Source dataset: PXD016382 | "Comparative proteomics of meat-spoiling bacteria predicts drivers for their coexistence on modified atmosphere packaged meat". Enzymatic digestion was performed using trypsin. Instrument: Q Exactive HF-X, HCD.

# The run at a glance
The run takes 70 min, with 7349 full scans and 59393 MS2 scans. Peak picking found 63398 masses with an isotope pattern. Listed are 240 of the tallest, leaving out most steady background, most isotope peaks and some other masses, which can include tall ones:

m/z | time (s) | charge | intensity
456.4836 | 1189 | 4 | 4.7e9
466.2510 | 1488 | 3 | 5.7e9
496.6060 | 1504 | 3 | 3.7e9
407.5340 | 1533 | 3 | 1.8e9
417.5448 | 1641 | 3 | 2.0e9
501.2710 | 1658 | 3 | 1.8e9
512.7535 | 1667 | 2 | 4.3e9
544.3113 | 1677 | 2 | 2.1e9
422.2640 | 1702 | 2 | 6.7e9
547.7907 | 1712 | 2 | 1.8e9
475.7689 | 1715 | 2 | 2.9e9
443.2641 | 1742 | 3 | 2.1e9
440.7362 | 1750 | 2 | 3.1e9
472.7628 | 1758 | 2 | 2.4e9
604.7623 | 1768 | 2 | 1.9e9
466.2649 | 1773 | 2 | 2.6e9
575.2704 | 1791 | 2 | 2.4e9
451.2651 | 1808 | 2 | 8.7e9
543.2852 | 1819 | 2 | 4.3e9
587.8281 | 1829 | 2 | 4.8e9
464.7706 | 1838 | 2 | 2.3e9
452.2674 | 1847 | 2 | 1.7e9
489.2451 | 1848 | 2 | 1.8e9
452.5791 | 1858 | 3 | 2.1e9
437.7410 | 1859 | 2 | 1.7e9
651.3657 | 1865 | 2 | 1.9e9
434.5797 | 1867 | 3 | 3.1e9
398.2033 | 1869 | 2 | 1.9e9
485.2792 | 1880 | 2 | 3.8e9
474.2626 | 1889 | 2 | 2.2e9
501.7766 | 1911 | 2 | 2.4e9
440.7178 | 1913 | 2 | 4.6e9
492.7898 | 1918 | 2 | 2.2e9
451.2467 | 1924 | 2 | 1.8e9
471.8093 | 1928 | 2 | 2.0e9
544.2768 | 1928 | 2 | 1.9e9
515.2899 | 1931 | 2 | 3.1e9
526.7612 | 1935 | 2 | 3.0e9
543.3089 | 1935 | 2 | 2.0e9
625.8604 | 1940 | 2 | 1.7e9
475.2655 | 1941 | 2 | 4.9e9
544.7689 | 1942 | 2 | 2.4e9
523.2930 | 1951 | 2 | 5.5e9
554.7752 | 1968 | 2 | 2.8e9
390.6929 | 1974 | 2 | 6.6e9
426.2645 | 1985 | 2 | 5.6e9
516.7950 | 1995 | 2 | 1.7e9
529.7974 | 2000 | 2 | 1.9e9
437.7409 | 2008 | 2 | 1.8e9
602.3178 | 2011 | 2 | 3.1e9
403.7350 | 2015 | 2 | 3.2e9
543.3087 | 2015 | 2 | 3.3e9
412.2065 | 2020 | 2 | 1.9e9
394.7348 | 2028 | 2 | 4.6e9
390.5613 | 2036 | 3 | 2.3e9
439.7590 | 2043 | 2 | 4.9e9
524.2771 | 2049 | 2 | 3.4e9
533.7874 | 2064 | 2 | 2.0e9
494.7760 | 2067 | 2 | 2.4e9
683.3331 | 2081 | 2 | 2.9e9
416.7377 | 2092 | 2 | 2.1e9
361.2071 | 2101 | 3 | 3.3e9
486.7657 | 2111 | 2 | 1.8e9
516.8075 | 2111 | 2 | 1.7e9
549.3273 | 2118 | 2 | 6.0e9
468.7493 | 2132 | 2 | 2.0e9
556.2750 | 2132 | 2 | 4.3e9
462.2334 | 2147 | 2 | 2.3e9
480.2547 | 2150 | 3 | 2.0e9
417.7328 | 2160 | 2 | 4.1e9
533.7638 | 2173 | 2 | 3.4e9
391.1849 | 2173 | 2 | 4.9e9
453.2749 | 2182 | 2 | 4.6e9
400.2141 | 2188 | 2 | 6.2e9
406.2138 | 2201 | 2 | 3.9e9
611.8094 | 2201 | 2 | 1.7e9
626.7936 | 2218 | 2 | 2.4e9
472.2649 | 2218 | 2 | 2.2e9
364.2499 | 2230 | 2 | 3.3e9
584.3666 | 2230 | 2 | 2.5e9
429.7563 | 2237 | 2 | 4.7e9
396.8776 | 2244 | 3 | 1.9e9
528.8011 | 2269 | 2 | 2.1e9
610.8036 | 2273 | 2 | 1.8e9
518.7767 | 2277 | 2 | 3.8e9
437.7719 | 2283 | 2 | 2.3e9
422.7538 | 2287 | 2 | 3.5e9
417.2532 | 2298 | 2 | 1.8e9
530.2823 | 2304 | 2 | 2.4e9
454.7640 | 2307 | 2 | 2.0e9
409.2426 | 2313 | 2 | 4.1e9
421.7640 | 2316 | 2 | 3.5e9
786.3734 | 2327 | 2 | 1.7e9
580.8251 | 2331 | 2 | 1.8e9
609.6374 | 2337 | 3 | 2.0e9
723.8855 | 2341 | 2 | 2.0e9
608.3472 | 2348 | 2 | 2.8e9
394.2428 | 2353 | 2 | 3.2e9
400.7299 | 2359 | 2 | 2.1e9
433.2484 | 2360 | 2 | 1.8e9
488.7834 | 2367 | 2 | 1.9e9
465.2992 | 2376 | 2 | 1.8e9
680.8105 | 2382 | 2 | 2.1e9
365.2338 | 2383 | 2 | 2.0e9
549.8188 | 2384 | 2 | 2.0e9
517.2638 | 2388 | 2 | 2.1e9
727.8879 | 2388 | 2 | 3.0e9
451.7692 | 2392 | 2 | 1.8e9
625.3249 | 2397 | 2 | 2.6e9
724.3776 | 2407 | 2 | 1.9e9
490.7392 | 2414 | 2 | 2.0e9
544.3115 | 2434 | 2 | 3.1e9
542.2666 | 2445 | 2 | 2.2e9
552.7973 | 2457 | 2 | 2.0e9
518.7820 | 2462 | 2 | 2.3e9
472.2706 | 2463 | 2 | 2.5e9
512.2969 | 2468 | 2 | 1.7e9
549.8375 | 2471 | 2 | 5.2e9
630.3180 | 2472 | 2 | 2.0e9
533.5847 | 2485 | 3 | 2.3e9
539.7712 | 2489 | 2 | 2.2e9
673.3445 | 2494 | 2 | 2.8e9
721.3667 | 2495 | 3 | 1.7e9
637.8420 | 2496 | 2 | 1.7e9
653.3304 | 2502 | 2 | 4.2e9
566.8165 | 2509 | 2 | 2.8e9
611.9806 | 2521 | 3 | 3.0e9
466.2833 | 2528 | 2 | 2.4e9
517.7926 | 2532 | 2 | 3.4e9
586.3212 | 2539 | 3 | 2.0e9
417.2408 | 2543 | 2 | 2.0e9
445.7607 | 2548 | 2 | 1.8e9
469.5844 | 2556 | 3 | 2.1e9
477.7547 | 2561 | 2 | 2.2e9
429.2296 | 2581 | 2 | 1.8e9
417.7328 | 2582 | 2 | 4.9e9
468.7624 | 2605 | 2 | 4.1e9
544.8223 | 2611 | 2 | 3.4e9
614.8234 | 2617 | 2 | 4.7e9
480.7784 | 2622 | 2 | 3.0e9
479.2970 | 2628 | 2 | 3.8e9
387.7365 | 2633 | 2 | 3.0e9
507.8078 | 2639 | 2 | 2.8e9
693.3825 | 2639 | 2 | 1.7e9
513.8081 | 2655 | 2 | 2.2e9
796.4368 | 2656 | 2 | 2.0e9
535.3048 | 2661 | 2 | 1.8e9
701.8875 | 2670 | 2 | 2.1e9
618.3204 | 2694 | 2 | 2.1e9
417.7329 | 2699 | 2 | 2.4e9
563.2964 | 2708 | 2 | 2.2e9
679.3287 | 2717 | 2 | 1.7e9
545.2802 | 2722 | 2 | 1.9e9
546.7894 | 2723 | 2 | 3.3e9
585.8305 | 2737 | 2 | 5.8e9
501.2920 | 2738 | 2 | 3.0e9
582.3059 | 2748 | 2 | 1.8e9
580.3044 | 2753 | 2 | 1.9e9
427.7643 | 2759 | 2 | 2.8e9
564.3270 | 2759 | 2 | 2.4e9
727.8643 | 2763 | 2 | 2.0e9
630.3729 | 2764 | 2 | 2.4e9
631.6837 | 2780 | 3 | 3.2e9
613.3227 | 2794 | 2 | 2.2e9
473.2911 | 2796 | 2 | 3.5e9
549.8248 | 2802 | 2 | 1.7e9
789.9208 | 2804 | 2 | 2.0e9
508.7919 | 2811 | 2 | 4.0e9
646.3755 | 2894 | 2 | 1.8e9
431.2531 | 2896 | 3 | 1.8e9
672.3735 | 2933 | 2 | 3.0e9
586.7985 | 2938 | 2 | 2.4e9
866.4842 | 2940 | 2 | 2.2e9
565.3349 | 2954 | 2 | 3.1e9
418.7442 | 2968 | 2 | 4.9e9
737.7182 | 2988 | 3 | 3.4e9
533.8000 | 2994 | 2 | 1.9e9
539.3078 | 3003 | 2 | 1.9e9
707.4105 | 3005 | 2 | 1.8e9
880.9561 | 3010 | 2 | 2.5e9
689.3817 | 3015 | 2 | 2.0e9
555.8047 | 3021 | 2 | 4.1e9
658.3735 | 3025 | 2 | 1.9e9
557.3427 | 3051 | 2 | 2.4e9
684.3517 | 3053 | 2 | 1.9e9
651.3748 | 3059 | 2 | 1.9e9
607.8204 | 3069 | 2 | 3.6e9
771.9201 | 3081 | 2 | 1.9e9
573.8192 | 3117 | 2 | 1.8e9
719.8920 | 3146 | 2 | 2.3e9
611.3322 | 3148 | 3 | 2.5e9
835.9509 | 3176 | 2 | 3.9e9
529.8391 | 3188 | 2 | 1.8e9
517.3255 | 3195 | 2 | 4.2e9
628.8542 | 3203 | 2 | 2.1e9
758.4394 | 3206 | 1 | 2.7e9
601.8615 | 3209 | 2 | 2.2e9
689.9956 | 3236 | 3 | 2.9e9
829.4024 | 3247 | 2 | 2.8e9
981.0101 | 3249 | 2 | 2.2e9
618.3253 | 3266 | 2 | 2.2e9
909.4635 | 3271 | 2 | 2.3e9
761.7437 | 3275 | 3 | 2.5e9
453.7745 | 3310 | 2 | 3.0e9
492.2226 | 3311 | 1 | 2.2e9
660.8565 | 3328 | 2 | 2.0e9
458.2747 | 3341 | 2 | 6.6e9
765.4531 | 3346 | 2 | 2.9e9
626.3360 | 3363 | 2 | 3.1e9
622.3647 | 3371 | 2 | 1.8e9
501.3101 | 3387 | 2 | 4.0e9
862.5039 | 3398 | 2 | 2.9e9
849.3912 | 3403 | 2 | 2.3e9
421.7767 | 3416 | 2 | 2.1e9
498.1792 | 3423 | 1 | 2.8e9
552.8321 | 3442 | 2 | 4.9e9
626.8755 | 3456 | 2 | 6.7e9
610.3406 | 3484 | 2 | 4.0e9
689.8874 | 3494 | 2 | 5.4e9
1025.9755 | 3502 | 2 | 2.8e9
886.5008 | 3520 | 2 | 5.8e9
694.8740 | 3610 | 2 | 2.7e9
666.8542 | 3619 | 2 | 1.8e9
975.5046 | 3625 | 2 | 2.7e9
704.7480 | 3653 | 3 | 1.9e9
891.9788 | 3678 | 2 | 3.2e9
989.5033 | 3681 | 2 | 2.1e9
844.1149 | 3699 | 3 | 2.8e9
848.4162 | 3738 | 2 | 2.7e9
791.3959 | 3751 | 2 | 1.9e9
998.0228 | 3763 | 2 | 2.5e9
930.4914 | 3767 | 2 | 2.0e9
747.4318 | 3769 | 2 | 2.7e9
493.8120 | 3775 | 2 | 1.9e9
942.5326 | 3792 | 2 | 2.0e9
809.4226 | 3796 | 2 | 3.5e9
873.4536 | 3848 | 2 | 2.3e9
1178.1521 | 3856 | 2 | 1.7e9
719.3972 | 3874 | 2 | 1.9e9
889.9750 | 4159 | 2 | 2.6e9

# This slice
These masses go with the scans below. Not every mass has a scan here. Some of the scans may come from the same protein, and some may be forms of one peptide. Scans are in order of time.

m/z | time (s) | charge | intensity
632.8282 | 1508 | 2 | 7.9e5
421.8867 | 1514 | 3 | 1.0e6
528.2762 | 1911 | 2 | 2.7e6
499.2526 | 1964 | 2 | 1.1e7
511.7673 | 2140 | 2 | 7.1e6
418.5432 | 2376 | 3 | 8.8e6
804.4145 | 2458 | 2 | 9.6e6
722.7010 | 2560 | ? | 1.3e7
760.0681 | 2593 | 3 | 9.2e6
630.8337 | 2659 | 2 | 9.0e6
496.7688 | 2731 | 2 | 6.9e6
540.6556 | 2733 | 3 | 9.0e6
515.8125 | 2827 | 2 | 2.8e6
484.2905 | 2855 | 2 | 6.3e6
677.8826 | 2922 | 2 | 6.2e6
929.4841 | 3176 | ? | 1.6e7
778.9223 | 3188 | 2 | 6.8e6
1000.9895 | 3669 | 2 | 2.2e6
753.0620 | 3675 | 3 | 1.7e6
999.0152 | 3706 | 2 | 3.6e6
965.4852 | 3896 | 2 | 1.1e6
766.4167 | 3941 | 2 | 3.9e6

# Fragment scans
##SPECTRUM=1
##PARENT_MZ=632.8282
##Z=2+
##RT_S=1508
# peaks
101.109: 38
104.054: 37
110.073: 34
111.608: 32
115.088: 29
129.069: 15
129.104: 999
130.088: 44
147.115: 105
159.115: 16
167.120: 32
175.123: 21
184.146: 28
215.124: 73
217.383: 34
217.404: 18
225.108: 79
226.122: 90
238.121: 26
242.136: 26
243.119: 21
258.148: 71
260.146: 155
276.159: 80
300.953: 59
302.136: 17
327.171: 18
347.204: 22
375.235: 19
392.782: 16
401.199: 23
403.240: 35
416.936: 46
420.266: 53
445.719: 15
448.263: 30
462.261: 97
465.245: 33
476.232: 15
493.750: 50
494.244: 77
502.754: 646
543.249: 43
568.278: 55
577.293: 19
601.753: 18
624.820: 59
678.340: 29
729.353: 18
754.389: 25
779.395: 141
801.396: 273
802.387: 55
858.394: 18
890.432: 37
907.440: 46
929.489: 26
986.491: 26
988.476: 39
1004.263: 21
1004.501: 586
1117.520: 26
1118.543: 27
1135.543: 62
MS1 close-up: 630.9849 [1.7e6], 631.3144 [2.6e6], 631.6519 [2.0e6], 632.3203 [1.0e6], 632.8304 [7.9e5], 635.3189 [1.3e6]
Top hit: KMPQTTDSVEK selected as M+1
Posterior probability: 0.99
Competing matches: none
Assignments: y1-H2O 129.104, y9++ 502.754, y9 1004.501, b2 260.146, y7 779.395, y1 147.115, y4 462.261, internal-PQ 226.122, y2 276.159, y9-NH3++ 494.244, y2-H2O 258.148, y10 1135.543, y10++ 568.278, b7 802.387, y9-H2O++ 493.750, y8 907.440, y1-NH3 130.088, internal-PQTTD 543.249, a1 101.109, Imm-M 104.054, y6 678.340, y9-H2O 986.491, b2-H2O 242.136, b2-NH3 243.119, y5 577.293, internal-PQT 327.171, internal-DSV 302.136, y8-NH3++ 445.719

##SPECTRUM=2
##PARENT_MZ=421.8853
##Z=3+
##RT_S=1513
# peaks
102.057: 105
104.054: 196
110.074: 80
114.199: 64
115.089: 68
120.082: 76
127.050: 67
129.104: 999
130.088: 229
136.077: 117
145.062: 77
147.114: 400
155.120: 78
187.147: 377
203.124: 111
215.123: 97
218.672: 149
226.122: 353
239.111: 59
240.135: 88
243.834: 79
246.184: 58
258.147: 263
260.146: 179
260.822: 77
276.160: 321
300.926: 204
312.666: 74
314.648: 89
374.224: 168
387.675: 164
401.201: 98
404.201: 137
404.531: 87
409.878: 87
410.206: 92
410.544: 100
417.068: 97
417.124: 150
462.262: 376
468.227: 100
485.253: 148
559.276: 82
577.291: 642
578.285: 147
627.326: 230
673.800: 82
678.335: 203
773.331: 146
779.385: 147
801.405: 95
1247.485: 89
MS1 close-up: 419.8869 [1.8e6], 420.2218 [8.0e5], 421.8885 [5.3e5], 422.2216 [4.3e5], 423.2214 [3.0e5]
Top hit: KMPQTTDSVEK
Posterior probability: 0.99
Competing matches: none
Assignments: y1-H2O 129.104, y5 577.291, y1 147.114, y4 462.262, y2 276.160, y2-H2O 258.147, y1-NH3 130.088, y6 678.335, Imm-M 104.054, b2 260.146, b4 485.253, y7 779.385, Imm-E 102.057, b4-NH3 468.227, y5-H2O 559.276

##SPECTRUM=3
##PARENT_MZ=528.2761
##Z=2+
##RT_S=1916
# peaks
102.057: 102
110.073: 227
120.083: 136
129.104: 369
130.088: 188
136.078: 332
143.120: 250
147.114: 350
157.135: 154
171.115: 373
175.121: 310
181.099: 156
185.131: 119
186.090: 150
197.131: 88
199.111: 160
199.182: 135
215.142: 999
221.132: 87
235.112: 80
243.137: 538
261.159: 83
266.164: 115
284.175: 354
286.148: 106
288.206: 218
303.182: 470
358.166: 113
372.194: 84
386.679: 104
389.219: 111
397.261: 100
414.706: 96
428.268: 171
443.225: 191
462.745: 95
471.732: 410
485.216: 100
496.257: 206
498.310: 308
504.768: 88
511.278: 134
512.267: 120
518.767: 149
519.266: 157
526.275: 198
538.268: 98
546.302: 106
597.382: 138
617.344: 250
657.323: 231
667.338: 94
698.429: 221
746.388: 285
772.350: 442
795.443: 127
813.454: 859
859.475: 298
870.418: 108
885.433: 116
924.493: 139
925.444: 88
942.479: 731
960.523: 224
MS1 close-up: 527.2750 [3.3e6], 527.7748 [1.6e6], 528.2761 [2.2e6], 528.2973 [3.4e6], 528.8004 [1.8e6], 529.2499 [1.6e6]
Top hit: IGIDMHQNK
Posterior probability: 0.99
Competing matches: none
Assignments: y6 772.350, y8++ 471.732, b2 171.115, y1-H2O 129.104, y1 147.114, a2 143.120, y5 657.323, Imm-H 110.073, y4 526.275, y7++ 443.225, y1-NH3 130.088, precursor-H2O++ 519.266, y7 885.433, y3 389.219, y6++ 386.679, b6 667.338, y3-NH3 372.194, y2 261.159
Likely also present: LEDTVTLHK, 2+, precursor 528.30. Ions: b2 243.137, y2 284.175, b3 358.166, y3 397.261, y4 498.310, y5 597.382, y6 698.429, y7 813.454

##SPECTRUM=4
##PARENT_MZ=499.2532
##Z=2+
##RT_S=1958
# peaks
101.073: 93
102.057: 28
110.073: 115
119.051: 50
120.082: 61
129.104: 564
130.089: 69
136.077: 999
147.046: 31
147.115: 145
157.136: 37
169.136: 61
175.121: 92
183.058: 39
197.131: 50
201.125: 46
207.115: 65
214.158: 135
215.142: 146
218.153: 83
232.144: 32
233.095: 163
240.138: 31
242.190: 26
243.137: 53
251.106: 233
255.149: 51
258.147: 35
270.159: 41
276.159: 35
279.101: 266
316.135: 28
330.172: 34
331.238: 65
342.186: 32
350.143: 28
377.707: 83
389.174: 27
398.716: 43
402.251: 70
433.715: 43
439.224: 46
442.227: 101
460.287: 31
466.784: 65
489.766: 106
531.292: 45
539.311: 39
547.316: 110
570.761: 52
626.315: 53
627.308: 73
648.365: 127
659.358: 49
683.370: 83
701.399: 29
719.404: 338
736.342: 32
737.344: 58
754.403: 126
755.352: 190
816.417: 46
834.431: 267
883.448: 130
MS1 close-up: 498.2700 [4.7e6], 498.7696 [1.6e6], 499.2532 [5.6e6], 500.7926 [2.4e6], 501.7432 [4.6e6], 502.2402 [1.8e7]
Top hit: YDATSELAK
Posterior probability: 0.99
Competing matches: none
Assignments: Imm-Y 136.077, y1-H2O 129.104, y7 719.404, y8 834.431, b2 279.101, a2 251.106, internal-EL-CO 215.142, y1 147.115, y6 648.365, y5 547.316, y2 218.153, y1-NH3 130.089, y3 331.238, internal-EL 243.137, y8-H2O 816.417, y2-NH3 201.125, internal-SEL 330.172, y4 460.287, y7-H2O 701.399, b3 350.143, Imm-E 102.057, internal-ATSE 389.174

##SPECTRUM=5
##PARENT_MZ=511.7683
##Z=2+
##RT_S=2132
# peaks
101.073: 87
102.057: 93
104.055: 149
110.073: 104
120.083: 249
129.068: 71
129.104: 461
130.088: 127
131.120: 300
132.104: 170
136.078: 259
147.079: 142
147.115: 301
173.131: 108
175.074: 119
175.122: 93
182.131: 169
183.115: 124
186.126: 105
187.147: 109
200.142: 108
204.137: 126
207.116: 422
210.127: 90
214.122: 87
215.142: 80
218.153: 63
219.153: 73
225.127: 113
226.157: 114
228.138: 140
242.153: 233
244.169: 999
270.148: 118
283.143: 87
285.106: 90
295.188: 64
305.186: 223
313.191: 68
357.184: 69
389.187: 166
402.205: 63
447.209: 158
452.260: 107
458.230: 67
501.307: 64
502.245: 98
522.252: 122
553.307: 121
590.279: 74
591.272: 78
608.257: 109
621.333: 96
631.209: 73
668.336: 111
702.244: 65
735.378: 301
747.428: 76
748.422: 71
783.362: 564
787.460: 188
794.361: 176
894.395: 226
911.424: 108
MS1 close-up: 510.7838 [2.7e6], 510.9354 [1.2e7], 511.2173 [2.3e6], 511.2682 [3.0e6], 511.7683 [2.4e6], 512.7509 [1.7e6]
Top hit: SSINVYDPK
Posterior probability: 0.99
Competing matches: none
Assignments: y2 244.169, y1-H2O 129.104, y1 147.115, y6 735.378, Imm-Y 136.078, a2 147.079, y1-NH3 130.088, b2 175.074, b3-H2O 270.148, y2-H2O 226.157, y5 621.333, b4 402.205

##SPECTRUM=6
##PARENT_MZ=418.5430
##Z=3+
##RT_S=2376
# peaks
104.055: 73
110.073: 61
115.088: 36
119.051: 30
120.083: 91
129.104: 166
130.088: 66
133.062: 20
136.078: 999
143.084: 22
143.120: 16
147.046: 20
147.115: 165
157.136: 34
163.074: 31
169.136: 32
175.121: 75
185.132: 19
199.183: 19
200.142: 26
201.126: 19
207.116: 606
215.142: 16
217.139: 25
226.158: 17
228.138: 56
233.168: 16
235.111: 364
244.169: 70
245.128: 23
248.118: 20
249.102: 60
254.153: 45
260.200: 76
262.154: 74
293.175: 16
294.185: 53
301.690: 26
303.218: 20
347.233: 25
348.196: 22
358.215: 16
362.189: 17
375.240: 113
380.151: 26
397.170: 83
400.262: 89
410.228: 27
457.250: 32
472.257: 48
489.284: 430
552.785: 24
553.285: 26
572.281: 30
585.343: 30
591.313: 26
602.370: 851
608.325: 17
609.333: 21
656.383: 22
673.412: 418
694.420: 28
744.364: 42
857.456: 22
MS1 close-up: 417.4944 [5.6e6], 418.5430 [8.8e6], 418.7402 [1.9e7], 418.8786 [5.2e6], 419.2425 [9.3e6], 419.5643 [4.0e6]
Top hit: MQHIATDYFK
Posterior probability: 0.99
Competing matches: none
Assignments: Imm-Y 136.078, y1-H2O 129.104, y1 147.115, Imm-F 120.083, b3 397.170, Imm-M 104.055, y1-NH3 130.088, Imm-H 110.073, y2 294.185, y6 744.364, y3 457.250, y4 572.281, y9-NH3++ 553.285, internal-TDY 380.151, y9-H2O++ 552.785, y7 857.456
Likely also present: YALNLSR, 2+, precursor 418.74. Ions: y1 175.121, b2 235.111, y2 262.154, b3 348.196, y3 375.240, y4 489.284, y5 602.370, y6 673.412

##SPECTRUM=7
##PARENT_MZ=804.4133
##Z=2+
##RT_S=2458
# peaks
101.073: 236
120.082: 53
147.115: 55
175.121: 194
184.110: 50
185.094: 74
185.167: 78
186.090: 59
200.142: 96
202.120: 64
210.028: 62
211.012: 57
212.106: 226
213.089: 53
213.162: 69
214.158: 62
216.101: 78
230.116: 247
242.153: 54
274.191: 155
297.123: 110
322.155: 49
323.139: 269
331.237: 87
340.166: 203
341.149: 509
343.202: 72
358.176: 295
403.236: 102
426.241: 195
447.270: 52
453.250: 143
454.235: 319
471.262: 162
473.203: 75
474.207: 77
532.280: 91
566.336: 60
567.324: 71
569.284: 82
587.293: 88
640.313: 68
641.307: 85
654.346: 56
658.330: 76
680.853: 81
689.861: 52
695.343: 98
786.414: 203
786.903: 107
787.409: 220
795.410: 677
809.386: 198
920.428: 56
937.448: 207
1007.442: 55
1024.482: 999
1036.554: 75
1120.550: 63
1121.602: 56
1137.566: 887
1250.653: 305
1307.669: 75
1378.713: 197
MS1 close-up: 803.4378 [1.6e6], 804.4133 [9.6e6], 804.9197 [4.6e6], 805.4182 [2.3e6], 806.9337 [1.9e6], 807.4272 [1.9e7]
Top hit: QTQIISQNYEEVR
Posterior probability: 0.50
Competing matches: QTQILSQNYEEVR [0.50]
These differ only by I and L, which have the same mass.
Assignments for the first candidate: y8 1024.482, y9 1137.566, precursor-H2O++ 795.410, b3-NH3 341.149, b4-NH3 454.235, y10 1250.653, b3 358.176, b2 230.116, a1 101.073, b2-H2O 212.106, y7 937.448, b3-H2O 340.166, y6 809.386, y11 1378.713, y1 175.121, b4 471.262, y2 274.191, b4-H2O 453.250, y3 403.236, y5 695.343, y4 532.280, y9++ 569.284, y11-H2O++ 680.853, internal-SQ 216.101, internal-TQI 343.202, b5-NH3 567.324, a2 202.120, y9-NH3 1120.550, internal-QI-CO 214.158, b5-H2O 566.336, y7-NH3 920.428, internal-QI 242.153, b2-NH3 213.089, y11++ 689.861

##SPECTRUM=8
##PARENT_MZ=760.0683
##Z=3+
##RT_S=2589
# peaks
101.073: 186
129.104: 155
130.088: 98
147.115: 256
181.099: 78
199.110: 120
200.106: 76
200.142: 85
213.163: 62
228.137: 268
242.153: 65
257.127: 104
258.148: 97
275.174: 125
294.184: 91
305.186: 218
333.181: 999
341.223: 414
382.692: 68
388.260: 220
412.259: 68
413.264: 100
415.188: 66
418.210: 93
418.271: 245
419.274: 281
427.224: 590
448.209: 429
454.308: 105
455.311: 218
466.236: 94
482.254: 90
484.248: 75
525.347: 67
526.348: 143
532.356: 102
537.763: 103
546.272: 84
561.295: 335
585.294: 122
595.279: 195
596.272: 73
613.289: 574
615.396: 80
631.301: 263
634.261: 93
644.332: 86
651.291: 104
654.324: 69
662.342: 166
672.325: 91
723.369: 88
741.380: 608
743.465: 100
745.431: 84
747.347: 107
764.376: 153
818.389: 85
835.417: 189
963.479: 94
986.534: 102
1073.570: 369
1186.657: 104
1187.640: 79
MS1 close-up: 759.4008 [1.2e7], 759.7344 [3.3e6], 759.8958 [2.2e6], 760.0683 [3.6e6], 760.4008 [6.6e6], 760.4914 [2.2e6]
Top hit: QHQEQLAQQLSDQQNILQK selected as M+1
Posterior probability: 0.99
Competing matches: none
Assignments: internal-NIL 341.223, y9 1073.570, y1 147.115, y3 388.260, b7 835.417, a1 101.073, y1-H2O 129.104, b6 764.376, y2 275.174, b6-NH3 747.347, b5 651.291, y10 1186.657, b9-NH3++ 537.763, y8 986.534, y1-NH3 130.088, y2-NH3 258.148, b8 963.479, b5-NH3 634.261, b7++ 418.210, b7-NH3 818.389, b9++ 546.272, b6++ 382.692

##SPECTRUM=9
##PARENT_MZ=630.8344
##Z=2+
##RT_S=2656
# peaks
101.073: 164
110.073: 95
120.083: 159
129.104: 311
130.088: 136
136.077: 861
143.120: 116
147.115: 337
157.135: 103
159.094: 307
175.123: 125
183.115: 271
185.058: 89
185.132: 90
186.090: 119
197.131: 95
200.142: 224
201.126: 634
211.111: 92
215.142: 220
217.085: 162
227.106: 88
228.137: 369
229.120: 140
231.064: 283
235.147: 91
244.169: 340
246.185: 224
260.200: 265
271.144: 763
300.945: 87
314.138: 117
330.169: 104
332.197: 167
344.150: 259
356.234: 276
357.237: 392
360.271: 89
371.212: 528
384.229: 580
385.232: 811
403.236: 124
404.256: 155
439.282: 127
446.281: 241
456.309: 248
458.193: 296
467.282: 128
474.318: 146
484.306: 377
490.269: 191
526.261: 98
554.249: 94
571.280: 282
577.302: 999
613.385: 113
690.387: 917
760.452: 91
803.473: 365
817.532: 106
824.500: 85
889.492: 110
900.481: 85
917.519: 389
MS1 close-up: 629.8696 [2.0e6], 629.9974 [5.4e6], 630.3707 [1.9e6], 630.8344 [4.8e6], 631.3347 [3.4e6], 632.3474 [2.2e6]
Top hit: DDLNLISSAGQK
Posterior probability: 0.99
Competing matches: none
Assignments: y6 577.302, y7 690.387, y9 917.519, y8 803.473, y1 147.115, y1-H2O 129.104, b4 458.193, b2 231.064, b5 571.280, b3 344.150, y5 490.269, y3 332.197, Imm-Q 101.073, y1-NH3 130.088, y4 403.236, b5-NH3 554.249

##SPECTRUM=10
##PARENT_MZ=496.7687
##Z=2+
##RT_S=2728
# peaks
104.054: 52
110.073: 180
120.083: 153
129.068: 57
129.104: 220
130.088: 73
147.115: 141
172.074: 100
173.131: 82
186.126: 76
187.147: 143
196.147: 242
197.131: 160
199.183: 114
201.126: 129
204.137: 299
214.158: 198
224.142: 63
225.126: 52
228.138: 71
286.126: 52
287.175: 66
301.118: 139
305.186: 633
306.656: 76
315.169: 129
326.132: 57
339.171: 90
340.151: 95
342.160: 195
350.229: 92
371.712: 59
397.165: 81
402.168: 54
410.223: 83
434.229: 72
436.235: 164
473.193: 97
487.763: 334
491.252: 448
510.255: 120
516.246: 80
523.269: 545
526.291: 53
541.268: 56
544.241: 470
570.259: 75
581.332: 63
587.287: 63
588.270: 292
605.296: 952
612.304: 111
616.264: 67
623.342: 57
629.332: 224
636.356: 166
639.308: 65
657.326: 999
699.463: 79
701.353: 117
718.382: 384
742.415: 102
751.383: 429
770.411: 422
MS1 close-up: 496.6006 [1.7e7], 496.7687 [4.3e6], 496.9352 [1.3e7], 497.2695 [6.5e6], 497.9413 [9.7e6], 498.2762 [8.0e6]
Top hit: QIDISGFGR
Posterior probability: 0.99
Competing matches: none
Assignments: y5 523.269, y7 751.383, precursor-H2O++ 487.763, a2 214.158, y6 636.356, y4 436.235, Imm-F 120.083, b3-NH3 340.151, b3-H2O 339.171, b2-H2O 224.142, b2-NH3 225.126

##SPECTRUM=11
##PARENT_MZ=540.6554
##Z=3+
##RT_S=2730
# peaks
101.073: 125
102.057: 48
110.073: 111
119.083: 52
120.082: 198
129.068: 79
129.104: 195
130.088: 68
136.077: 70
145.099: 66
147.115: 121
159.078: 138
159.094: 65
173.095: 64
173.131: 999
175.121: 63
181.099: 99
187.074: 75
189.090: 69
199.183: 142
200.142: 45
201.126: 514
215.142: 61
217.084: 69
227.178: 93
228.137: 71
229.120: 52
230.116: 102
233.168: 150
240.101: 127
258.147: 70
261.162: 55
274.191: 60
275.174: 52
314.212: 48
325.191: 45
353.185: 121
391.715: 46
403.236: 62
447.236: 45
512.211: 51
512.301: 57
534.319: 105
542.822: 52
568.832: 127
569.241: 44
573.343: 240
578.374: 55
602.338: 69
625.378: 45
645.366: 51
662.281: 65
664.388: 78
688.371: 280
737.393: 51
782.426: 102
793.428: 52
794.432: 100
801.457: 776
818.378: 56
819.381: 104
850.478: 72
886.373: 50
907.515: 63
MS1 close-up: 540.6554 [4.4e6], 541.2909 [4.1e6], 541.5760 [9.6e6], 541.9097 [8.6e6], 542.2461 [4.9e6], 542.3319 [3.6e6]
Top hit: QQLILLQHQLEQK selected as M+1
Posterior probability: 0.99
Competing matches: none
Assignments: y1-H2O 129.104, b2-NH3 240.101, y9++ 568.832, a1 101.073, y1 147.115, b3-NH3 353.185, Imm-H 110.073, precursor-H2O+++ 534.319, y6 782.426, y2-NH3 258.147, y1-NH3 130.088, b5-H2O 578.374, b9-H2O++ 542.822, y2 275.174, y5 645.366, Imm-E 102.057, y6++ 391.715, y7-NH3++ 447.236, y10++ 625.378

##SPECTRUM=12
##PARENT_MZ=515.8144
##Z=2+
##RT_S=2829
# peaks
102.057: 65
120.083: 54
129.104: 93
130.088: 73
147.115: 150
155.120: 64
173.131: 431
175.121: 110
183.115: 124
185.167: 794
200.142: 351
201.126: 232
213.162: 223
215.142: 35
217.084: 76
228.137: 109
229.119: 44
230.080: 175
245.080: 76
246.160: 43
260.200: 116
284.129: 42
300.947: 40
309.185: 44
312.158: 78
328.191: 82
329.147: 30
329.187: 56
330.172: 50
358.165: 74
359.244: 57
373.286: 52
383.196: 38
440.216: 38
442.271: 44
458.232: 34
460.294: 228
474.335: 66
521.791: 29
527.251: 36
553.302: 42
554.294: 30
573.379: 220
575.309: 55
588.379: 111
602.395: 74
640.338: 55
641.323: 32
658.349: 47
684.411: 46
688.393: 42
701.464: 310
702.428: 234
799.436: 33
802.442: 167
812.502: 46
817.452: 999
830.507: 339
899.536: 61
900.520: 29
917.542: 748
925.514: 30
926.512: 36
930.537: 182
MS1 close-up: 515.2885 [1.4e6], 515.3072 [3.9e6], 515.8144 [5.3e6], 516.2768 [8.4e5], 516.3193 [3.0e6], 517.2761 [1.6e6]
Top hit: ISELNTLIK
Posterior probability: 0.90
Competing matches: none
Assignments: y8 917.542, a2 173.131, y7 830.507, y6 701.464, b2 201.126, y1 147.115, b2-H2O 183.115, y2 260.200, y5 588.379, y1-H2O 129.104, b3-H2O 312.158, y1-NH3 130.088, y4 474.335, Imm-E 102.057, y8-H2O 899.536, internal-LNT 329.187, b6-H2O 640.338, y3 373.286, b3 330.172, b6 658.349, y7-H2O 812.502, internal-LNTL 442.271, internal-ELNT 458.232, b6-NH3 641.323, y8-NH3 900.520

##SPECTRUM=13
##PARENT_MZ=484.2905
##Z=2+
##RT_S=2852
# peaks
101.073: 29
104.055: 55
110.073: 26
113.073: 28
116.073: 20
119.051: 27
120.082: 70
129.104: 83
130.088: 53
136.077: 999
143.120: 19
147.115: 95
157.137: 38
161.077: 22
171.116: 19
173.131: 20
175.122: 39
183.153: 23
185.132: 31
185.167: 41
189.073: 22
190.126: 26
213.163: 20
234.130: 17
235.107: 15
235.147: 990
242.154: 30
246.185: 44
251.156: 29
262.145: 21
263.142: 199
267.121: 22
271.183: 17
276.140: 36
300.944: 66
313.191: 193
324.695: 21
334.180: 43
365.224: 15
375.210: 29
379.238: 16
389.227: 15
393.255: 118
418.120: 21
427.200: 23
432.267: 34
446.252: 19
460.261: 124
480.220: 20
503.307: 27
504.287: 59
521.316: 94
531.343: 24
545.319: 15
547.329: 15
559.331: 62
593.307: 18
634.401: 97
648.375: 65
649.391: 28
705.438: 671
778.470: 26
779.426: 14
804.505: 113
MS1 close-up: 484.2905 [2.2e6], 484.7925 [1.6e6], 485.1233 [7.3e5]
Top hit: YVAIQFVK
Posterior probability: 0.99
Competing matches: none
Assignments: Imm-Y 136.077, a2 235.147, y6 705.438, b2 263.142, internal-AIQ 313.191, internal-AIQF 460.261, y3 393.255, y7 804.505, y5 634.401, y1 147.115, y4 521.316, y1-H2O 129.104, Imm-F 120.082, y4-NH3 504.287, y1-NH3 130.088, y2 246.185, b3 334.180, internal-AI-CO 157.137, internal-QF 276.140, internal-AI 185.132, internal-IQ 242.154, Imm-Q 101.073, internal-QFV 375.210, y4-H2O 503.307, internal-VA 171.116, internal-VA-CO 143.120

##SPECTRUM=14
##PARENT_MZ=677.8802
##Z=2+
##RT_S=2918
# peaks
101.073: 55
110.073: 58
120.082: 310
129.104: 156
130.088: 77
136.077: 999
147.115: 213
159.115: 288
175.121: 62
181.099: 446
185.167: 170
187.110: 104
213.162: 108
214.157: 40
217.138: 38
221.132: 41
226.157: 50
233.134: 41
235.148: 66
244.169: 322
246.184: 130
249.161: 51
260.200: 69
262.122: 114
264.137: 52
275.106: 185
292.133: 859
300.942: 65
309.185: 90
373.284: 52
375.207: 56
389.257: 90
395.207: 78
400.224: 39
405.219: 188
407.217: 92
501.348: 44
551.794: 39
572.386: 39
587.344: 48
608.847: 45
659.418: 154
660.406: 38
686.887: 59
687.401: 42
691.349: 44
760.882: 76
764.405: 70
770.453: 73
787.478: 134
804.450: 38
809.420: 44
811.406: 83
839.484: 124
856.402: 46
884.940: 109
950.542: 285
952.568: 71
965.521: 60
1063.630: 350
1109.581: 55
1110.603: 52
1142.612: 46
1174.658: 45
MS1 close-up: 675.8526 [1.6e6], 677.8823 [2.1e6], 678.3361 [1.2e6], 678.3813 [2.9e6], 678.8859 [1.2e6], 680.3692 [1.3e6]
Top hit: YQLYQSAQLLK
Posterior probability: 0.99
Competing matches: none
Assignments: Imm-Y 136.077, b2 292.133, y9 1063.630, y8 950.542, y1 147.115, b3 405.219, b2-NH3 275.106, y1-H2O 129.104, y6 659.418, y7 787.478, y1-NH3 130.088, y7-NH3 770.453, y2 260.200, Imm-Q 101.073, a2 264.137, y3 373.284, y10-H2O++ 587.344, y10-NH3 1174.658, y4 501.348, internal-SAQL 400.224, y5 572.386

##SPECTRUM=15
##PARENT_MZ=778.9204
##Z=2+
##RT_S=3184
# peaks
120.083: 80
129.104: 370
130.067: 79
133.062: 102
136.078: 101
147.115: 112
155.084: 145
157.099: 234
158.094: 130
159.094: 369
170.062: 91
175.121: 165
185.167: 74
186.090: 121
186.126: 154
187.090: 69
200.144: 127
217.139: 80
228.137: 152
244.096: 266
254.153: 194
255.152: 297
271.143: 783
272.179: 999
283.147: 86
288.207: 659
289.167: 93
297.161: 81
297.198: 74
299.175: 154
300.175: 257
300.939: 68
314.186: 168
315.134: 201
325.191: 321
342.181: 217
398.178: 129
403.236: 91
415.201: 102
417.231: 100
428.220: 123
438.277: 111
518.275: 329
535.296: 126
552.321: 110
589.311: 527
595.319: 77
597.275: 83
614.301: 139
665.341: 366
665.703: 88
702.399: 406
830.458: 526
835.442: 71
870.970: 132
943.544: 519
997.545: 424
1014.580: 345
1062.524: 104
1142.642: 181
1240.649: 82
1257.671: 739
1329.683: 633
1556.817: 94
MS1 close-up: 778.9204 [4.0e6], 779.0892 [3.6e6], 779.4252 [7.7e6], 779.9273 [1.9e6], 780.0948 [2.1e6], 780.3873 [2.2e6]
Top hit: WIDQALQLATQNR
Posterior probability: 0.99
Competing matches: none
Assignments: a2 272.179, y11 1257.671, y5 589.311, y7 830.458, y8 943.544, y6 702.399, Imm-W 159.094, y9 1014.580, y4 518.275, internal-DQ 244.096, b2 300.175, internal-DQA 315.134, y10 1142.642, y1 175.121, b5 614.301, y1-NH3 158.094, internal-IDQA 428.220, b3 415.201, y2 289.167, b5-NH3 597.275, y11-NH3 1240.649
Likely also present: GVNAPGVAINLPGITEKDADDIR, 3+, precursor 779.09. Ions: b2 157.099, b3 271.143, y2 288.207, b4 342.181, y3 403.236, y9 1062.524, y12 1329.683, y14 1556.817

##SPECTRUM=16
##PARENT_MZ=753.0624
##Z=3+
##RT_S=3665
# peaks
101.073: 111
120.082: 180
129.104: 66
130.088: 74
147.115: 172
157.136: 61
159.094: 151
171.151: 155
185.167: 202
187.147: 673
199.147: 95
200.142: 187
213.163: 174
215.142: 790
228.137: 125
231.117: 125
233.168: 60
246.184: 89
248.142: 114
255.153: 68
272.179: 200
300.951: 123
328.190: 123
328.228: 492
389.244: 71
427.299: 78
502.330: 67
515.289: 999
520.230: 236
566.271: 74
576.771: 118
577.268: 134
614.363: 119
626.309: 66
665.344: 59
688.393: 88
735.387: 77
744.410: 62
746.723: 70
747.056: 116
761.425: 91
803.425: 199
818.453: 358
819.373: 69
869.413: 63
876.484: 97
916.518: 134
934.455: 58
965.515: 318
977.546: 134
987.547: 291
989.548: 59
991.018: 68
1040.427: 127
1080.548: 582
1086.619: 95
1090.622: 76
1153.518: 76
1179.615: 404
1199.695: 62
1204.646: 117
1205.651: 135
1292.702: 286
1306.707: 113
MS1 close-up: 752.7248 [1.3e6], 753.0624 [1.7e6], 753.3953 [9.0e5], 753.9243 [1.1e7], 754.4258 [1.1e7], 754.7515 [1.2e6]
Top hit: QFSDWQHQLVAIDADILEK selected as M+1
Posterior probability: 0.80
Competing matches: QFSDWQHQLVALDADILEK selected as M+1 [0.15]
These differ only by I and L, which have the same mass.
Assignments for the first candidate: y9 987.547, b8-H2O++ 520.230, y7 803.425, Imm-F 120.082, y1 147.115, Imm-W 159.094, b9-NH3++ 577.268, y8 916.518, b8-NH3 1040.427, b9-H2O++ 576.771, precursor-H2O+++ isotope 747.056, a2 248.142, a1 101.073, y10 1086.619, y6 688.393, b9-NH3 1153.518, y1-NH3 130.088, y3 389.244, precursor-H2O+++ 746.723, y17++ 991.018, y4 502.330, y1-H2O 129.104, b10-H2O++ 626.309, b15-NH3++ 869.413, y11 1199.695, b16++ 934.455

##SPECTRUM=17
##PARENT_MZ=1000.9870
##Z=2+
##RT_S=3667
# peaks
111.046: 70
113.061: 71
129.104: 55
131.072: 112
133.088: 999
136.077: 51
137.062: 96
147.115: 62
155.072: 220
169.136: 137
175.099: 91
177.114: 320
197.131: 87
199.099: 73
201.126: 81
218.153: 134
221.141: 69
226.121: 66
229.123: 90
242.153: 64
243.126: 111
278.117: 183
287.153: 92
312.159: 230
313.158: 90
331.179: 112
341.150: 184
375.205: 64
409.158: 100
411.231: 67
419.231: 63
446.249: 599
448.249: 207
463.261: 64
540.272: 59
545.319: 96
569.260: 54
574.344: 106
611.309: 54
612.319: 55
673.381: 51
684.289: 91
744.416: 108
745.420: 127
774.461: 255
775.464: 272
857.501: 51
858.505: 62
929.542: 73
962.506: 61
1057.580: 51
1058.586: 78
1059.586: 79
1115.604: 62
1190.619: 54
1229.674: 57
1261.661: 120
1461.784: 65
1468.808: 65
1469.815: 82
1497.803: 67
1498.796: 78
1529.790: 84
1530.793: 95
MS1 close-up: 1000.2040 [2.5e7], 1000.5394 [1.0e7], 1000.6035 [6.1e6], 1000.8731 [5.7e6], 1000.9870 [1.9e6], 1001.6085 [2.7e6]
Top hit: YNMMSIADIELMQSNIK
Posterior probability: 0.90
Competing matches: none
Assignments: b2 278.117, y11 1261.661, b3 409.158, y13 1461.784, y1 147.115, y8 962.506, y1-H2O 129.104, y10 1190.619, y9-H2O 1057.580, Imm-Y 136.077

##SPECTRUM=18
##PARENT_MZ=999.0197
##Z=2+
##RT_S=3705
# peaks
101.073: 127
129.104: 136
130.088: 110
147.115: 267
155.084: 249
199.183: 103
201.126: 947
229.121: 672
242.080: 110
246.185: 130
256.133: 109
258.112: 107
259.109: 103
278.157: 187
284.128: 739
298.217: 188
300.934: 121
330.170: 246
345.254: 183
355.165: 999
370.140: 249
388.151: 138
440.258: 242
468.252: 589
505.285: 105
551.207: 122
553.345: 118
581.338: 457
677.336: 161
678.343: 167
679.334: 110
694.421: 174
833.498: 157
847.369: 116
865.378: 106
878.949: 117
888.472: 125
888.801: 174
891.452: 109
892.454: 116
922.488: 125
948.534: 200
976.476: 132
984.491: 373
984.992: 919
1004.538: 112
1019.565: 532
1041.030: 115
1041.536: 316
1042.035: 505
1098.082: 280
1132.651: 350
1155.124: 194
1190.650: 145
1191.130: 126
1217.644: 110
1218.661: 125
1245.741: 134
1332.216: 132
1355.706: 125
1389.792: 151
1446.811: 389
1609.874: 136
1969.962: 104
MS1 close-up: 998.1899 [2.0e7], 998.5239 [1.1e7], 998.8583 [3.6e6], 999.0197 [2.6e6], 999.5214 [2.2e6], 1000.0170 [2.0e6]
Top hit: DGSQYGGSLIADFNNIVVK
Posterior probability: 0.99
Competing matches: none
Assignments: y9 1019.565, y14 1446.811, y10 1132.651, y1 147.115, b4-H2O 370.140, y8 948.534, internal-LIA 298.217, y3 345.254, y7 833.498, y13 1389.792, b4 388.151, y1-H2O 129.104, y15 1609.874, y11 1245.741, y2 246.185, Imm-Q 101.073, b9-H2O 847.369, y1-NH3 130.088, b3-H2O 242.080, b9 865.378

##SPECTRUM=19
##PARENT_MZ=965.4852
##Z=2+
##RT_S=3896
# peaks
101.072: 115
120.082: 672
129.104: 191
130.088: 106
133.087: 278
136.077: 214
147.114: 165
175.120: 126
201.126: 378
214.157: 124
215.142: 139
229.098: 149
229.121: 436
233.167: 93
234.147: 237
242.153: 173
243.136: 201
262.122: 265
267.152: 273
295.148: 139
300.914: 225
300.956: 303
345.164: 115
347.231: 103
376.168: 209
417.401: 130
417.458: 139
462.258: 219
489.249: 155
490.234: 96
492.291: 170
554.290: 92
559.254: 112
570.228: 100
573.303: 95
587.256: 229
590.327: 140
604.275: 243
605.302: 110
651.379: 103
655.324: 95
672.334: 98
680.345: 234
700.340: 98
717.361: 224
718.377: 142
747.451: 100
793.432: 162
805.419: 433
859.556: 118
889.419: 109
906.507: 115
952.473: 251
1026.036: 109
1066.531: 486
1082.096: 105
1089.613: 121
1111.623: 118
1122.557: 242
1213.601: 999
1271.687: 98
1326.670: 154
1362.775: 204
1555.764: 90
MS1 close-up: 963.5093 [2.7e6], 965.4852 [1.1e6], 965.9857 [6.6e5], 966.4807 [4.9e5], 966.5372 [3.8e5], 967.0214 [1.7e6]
Top hit: DIFNNIFNFSQQDLSK
Posterior probability: 0.99
Competing matches: none
Assignments: y10 1213.601, Imm-F 120.082, y9 1066.531, b2 229.121, y7 805.419, a2 201.126, internal-FN 262.122, y8 952.473, b5 604.275, y2 234.147, b5-NH3 587.256, b6 717.361, y4 462.258, y1-H2O 129.104, y1 147.114, internal-IFNN 489.249, y11 1326.670, y6 718.377, y5 590.327, Imm-Q 101.072, y1-NH3 130.088, y3 347.231, b6-NH3 700.340, b4 490.234, y11-NH3++ 655.324, y5-NH3 573.303

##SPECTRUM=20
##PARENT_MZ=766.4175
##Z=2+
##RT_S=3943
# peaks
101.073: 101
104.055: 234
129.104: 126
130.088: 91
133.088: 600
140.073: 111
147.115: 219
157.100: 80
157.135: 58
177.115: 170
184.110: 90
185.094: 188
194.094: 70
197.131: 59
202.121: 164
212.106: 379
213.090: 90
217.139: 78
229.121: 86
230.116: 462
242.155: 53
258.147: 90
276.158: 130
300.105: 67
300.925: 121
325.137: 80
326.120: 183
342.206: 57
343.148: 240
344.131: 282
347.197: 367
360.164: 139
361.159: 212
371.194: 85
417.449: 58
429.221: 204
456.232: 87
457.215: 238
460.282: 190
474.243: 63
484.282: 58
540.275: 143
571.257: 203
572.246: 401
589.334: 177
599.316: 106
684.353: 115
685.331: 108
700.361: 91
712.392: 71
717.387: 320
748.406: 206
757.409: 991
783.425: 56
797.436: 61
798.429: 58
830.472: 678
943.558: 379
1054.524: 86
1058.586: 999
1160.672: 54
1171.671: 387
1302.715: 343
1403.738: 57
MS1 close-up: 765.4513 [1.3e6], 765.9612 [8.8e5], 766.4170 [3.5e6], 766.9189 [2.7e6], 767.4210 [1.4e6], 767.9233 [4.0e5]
Top hit: QTMIDILQEIAEK
Posterior probability: 0.99
Competing matches: none
Assignments: y9 1058.586, precursor-H2O++ 757.409, y7 830.472, b2 230.116, b5-NH3 572.246, y10 1171.671, y8 943.558, b2-H2O 212.106, y3 347.197, y11 1302.715, y6 717.387, b3-NH3 344.131, b3-H2O 343.148, b4-NH3 457.215, Imm-M 104.055, y1 147.115, b3 361.159, b5-H2O 571.257, y4 460.282, a2 202.121, internal-MID 360.164, y2 276.158, y1-H2O 129.104, b6-H2O 684.353, b6-NH3 685.331, a1 101.073, y1-NH3 130.088, y6-NH3 700.361, b2-NH3 213.090, y2-H2O 258.147, b4-H2O 456.232, internal-ID 229.121, internal-LQE 371.194, b4 474.243, b7-H2O 797.436, internal-ILQE 484.282, internal-IDI 342.206, internal-LQ 242.155

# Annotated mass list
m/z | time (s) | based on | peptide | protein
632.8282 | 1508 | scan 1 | KMPQTTDSVEK selected as M+1 | AAA family ATPase (A0A9Q3SUN3)
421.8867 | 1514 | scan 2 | KMPQTTDSVEK | AAA family ATPase (A0A9Q3SUN3)
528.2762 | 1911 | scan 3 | IGIDMHQNK | AAA family ATPase (A0A9Q3SUN3)
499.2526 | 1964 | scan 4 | YDATSELAK | AAA family ATPase (A0A9Q3SUN3)
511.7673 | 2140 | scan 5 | SSINVYDPK | AAA family ATPase (A0A9Q3SUN3)
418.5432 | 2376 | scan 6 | MQHIATDYFK | AAA family ATPase (A0A9Q3SUN3)
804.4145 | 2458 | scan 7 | QTQIISQNYEEVR (I or L uncertain) | AAA family ATPase (A0A9Q3SUN3)
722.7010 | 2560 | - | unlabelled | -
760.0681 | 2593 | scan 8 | QHQEQLAQQLSDQQNILQK selected as M+1 | AAA family ATPase (A0A9Q3SUN3)
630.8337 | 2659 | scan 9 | DDLNLISSAGQK | AAA family ATPase (A0A9Q3SUN3)
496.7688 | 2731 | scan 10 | QIDISGFGR | AAA family ATPase (A0A9Q3SUN3)
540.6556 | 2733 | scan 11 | QQLILLQHQLEQK selected as M+1 | AAA family ATPase (A0A9Q3SUN3)
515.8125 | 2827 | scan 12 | ISELNTLIK | AAA family ATPase (A0A9Q3SUN3)
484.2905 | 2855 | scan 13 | YVAIQFVK | AAA family ATPase (A0A9Q3SUN3)
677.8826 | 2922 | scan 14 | YQLYQSAQLLK | AAA family ATPase (A0A9Q3SUN3)
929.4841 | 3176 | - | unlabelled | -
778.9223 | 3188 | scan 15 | WIDQALQLATQNR | AAA family ATPase (A0A9Q3SUN3)
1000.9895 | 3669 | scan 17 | YNMMSIADIELMQSNIK | AAA family ATPase (A0A9Q3SUN3)
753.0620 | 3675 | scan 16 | QFSDWQHQLVAIDADILEK selected as M+1 (I or L uncertain) | AAA family ATPase (A0A9Q3SUN3)
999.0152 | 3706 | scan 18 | DGSQYGGSLIADFNNIVVK | AAA family ATPase (A0A9Q3SUN3)
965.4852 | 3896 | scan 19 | DIFNNIFNFSQQDLSK | AAA family ATPase (A0A9Q3SUN3)
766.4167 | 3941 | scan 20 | QTMIDILQEIAEK | AAA family ATPase (A0A9Q3SUN3)

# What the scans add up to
- Scans 1, 2, 3, 4, 5, 6, 7, 8, 9, 10, 11, 12, 13, 14, 15, 16, 17, 18, 19 and 20: 19 peptides of AAA family ATPase (KIJ12_02495, A0A9Q3SUN3). These scans cover residues 5-13, 55-82, 121-136, 219-231, 247-257, 280-317, 419-454, 516-534, 586-598, 655-667, 671-680, 687-706 and 755-767 of its 788 residues.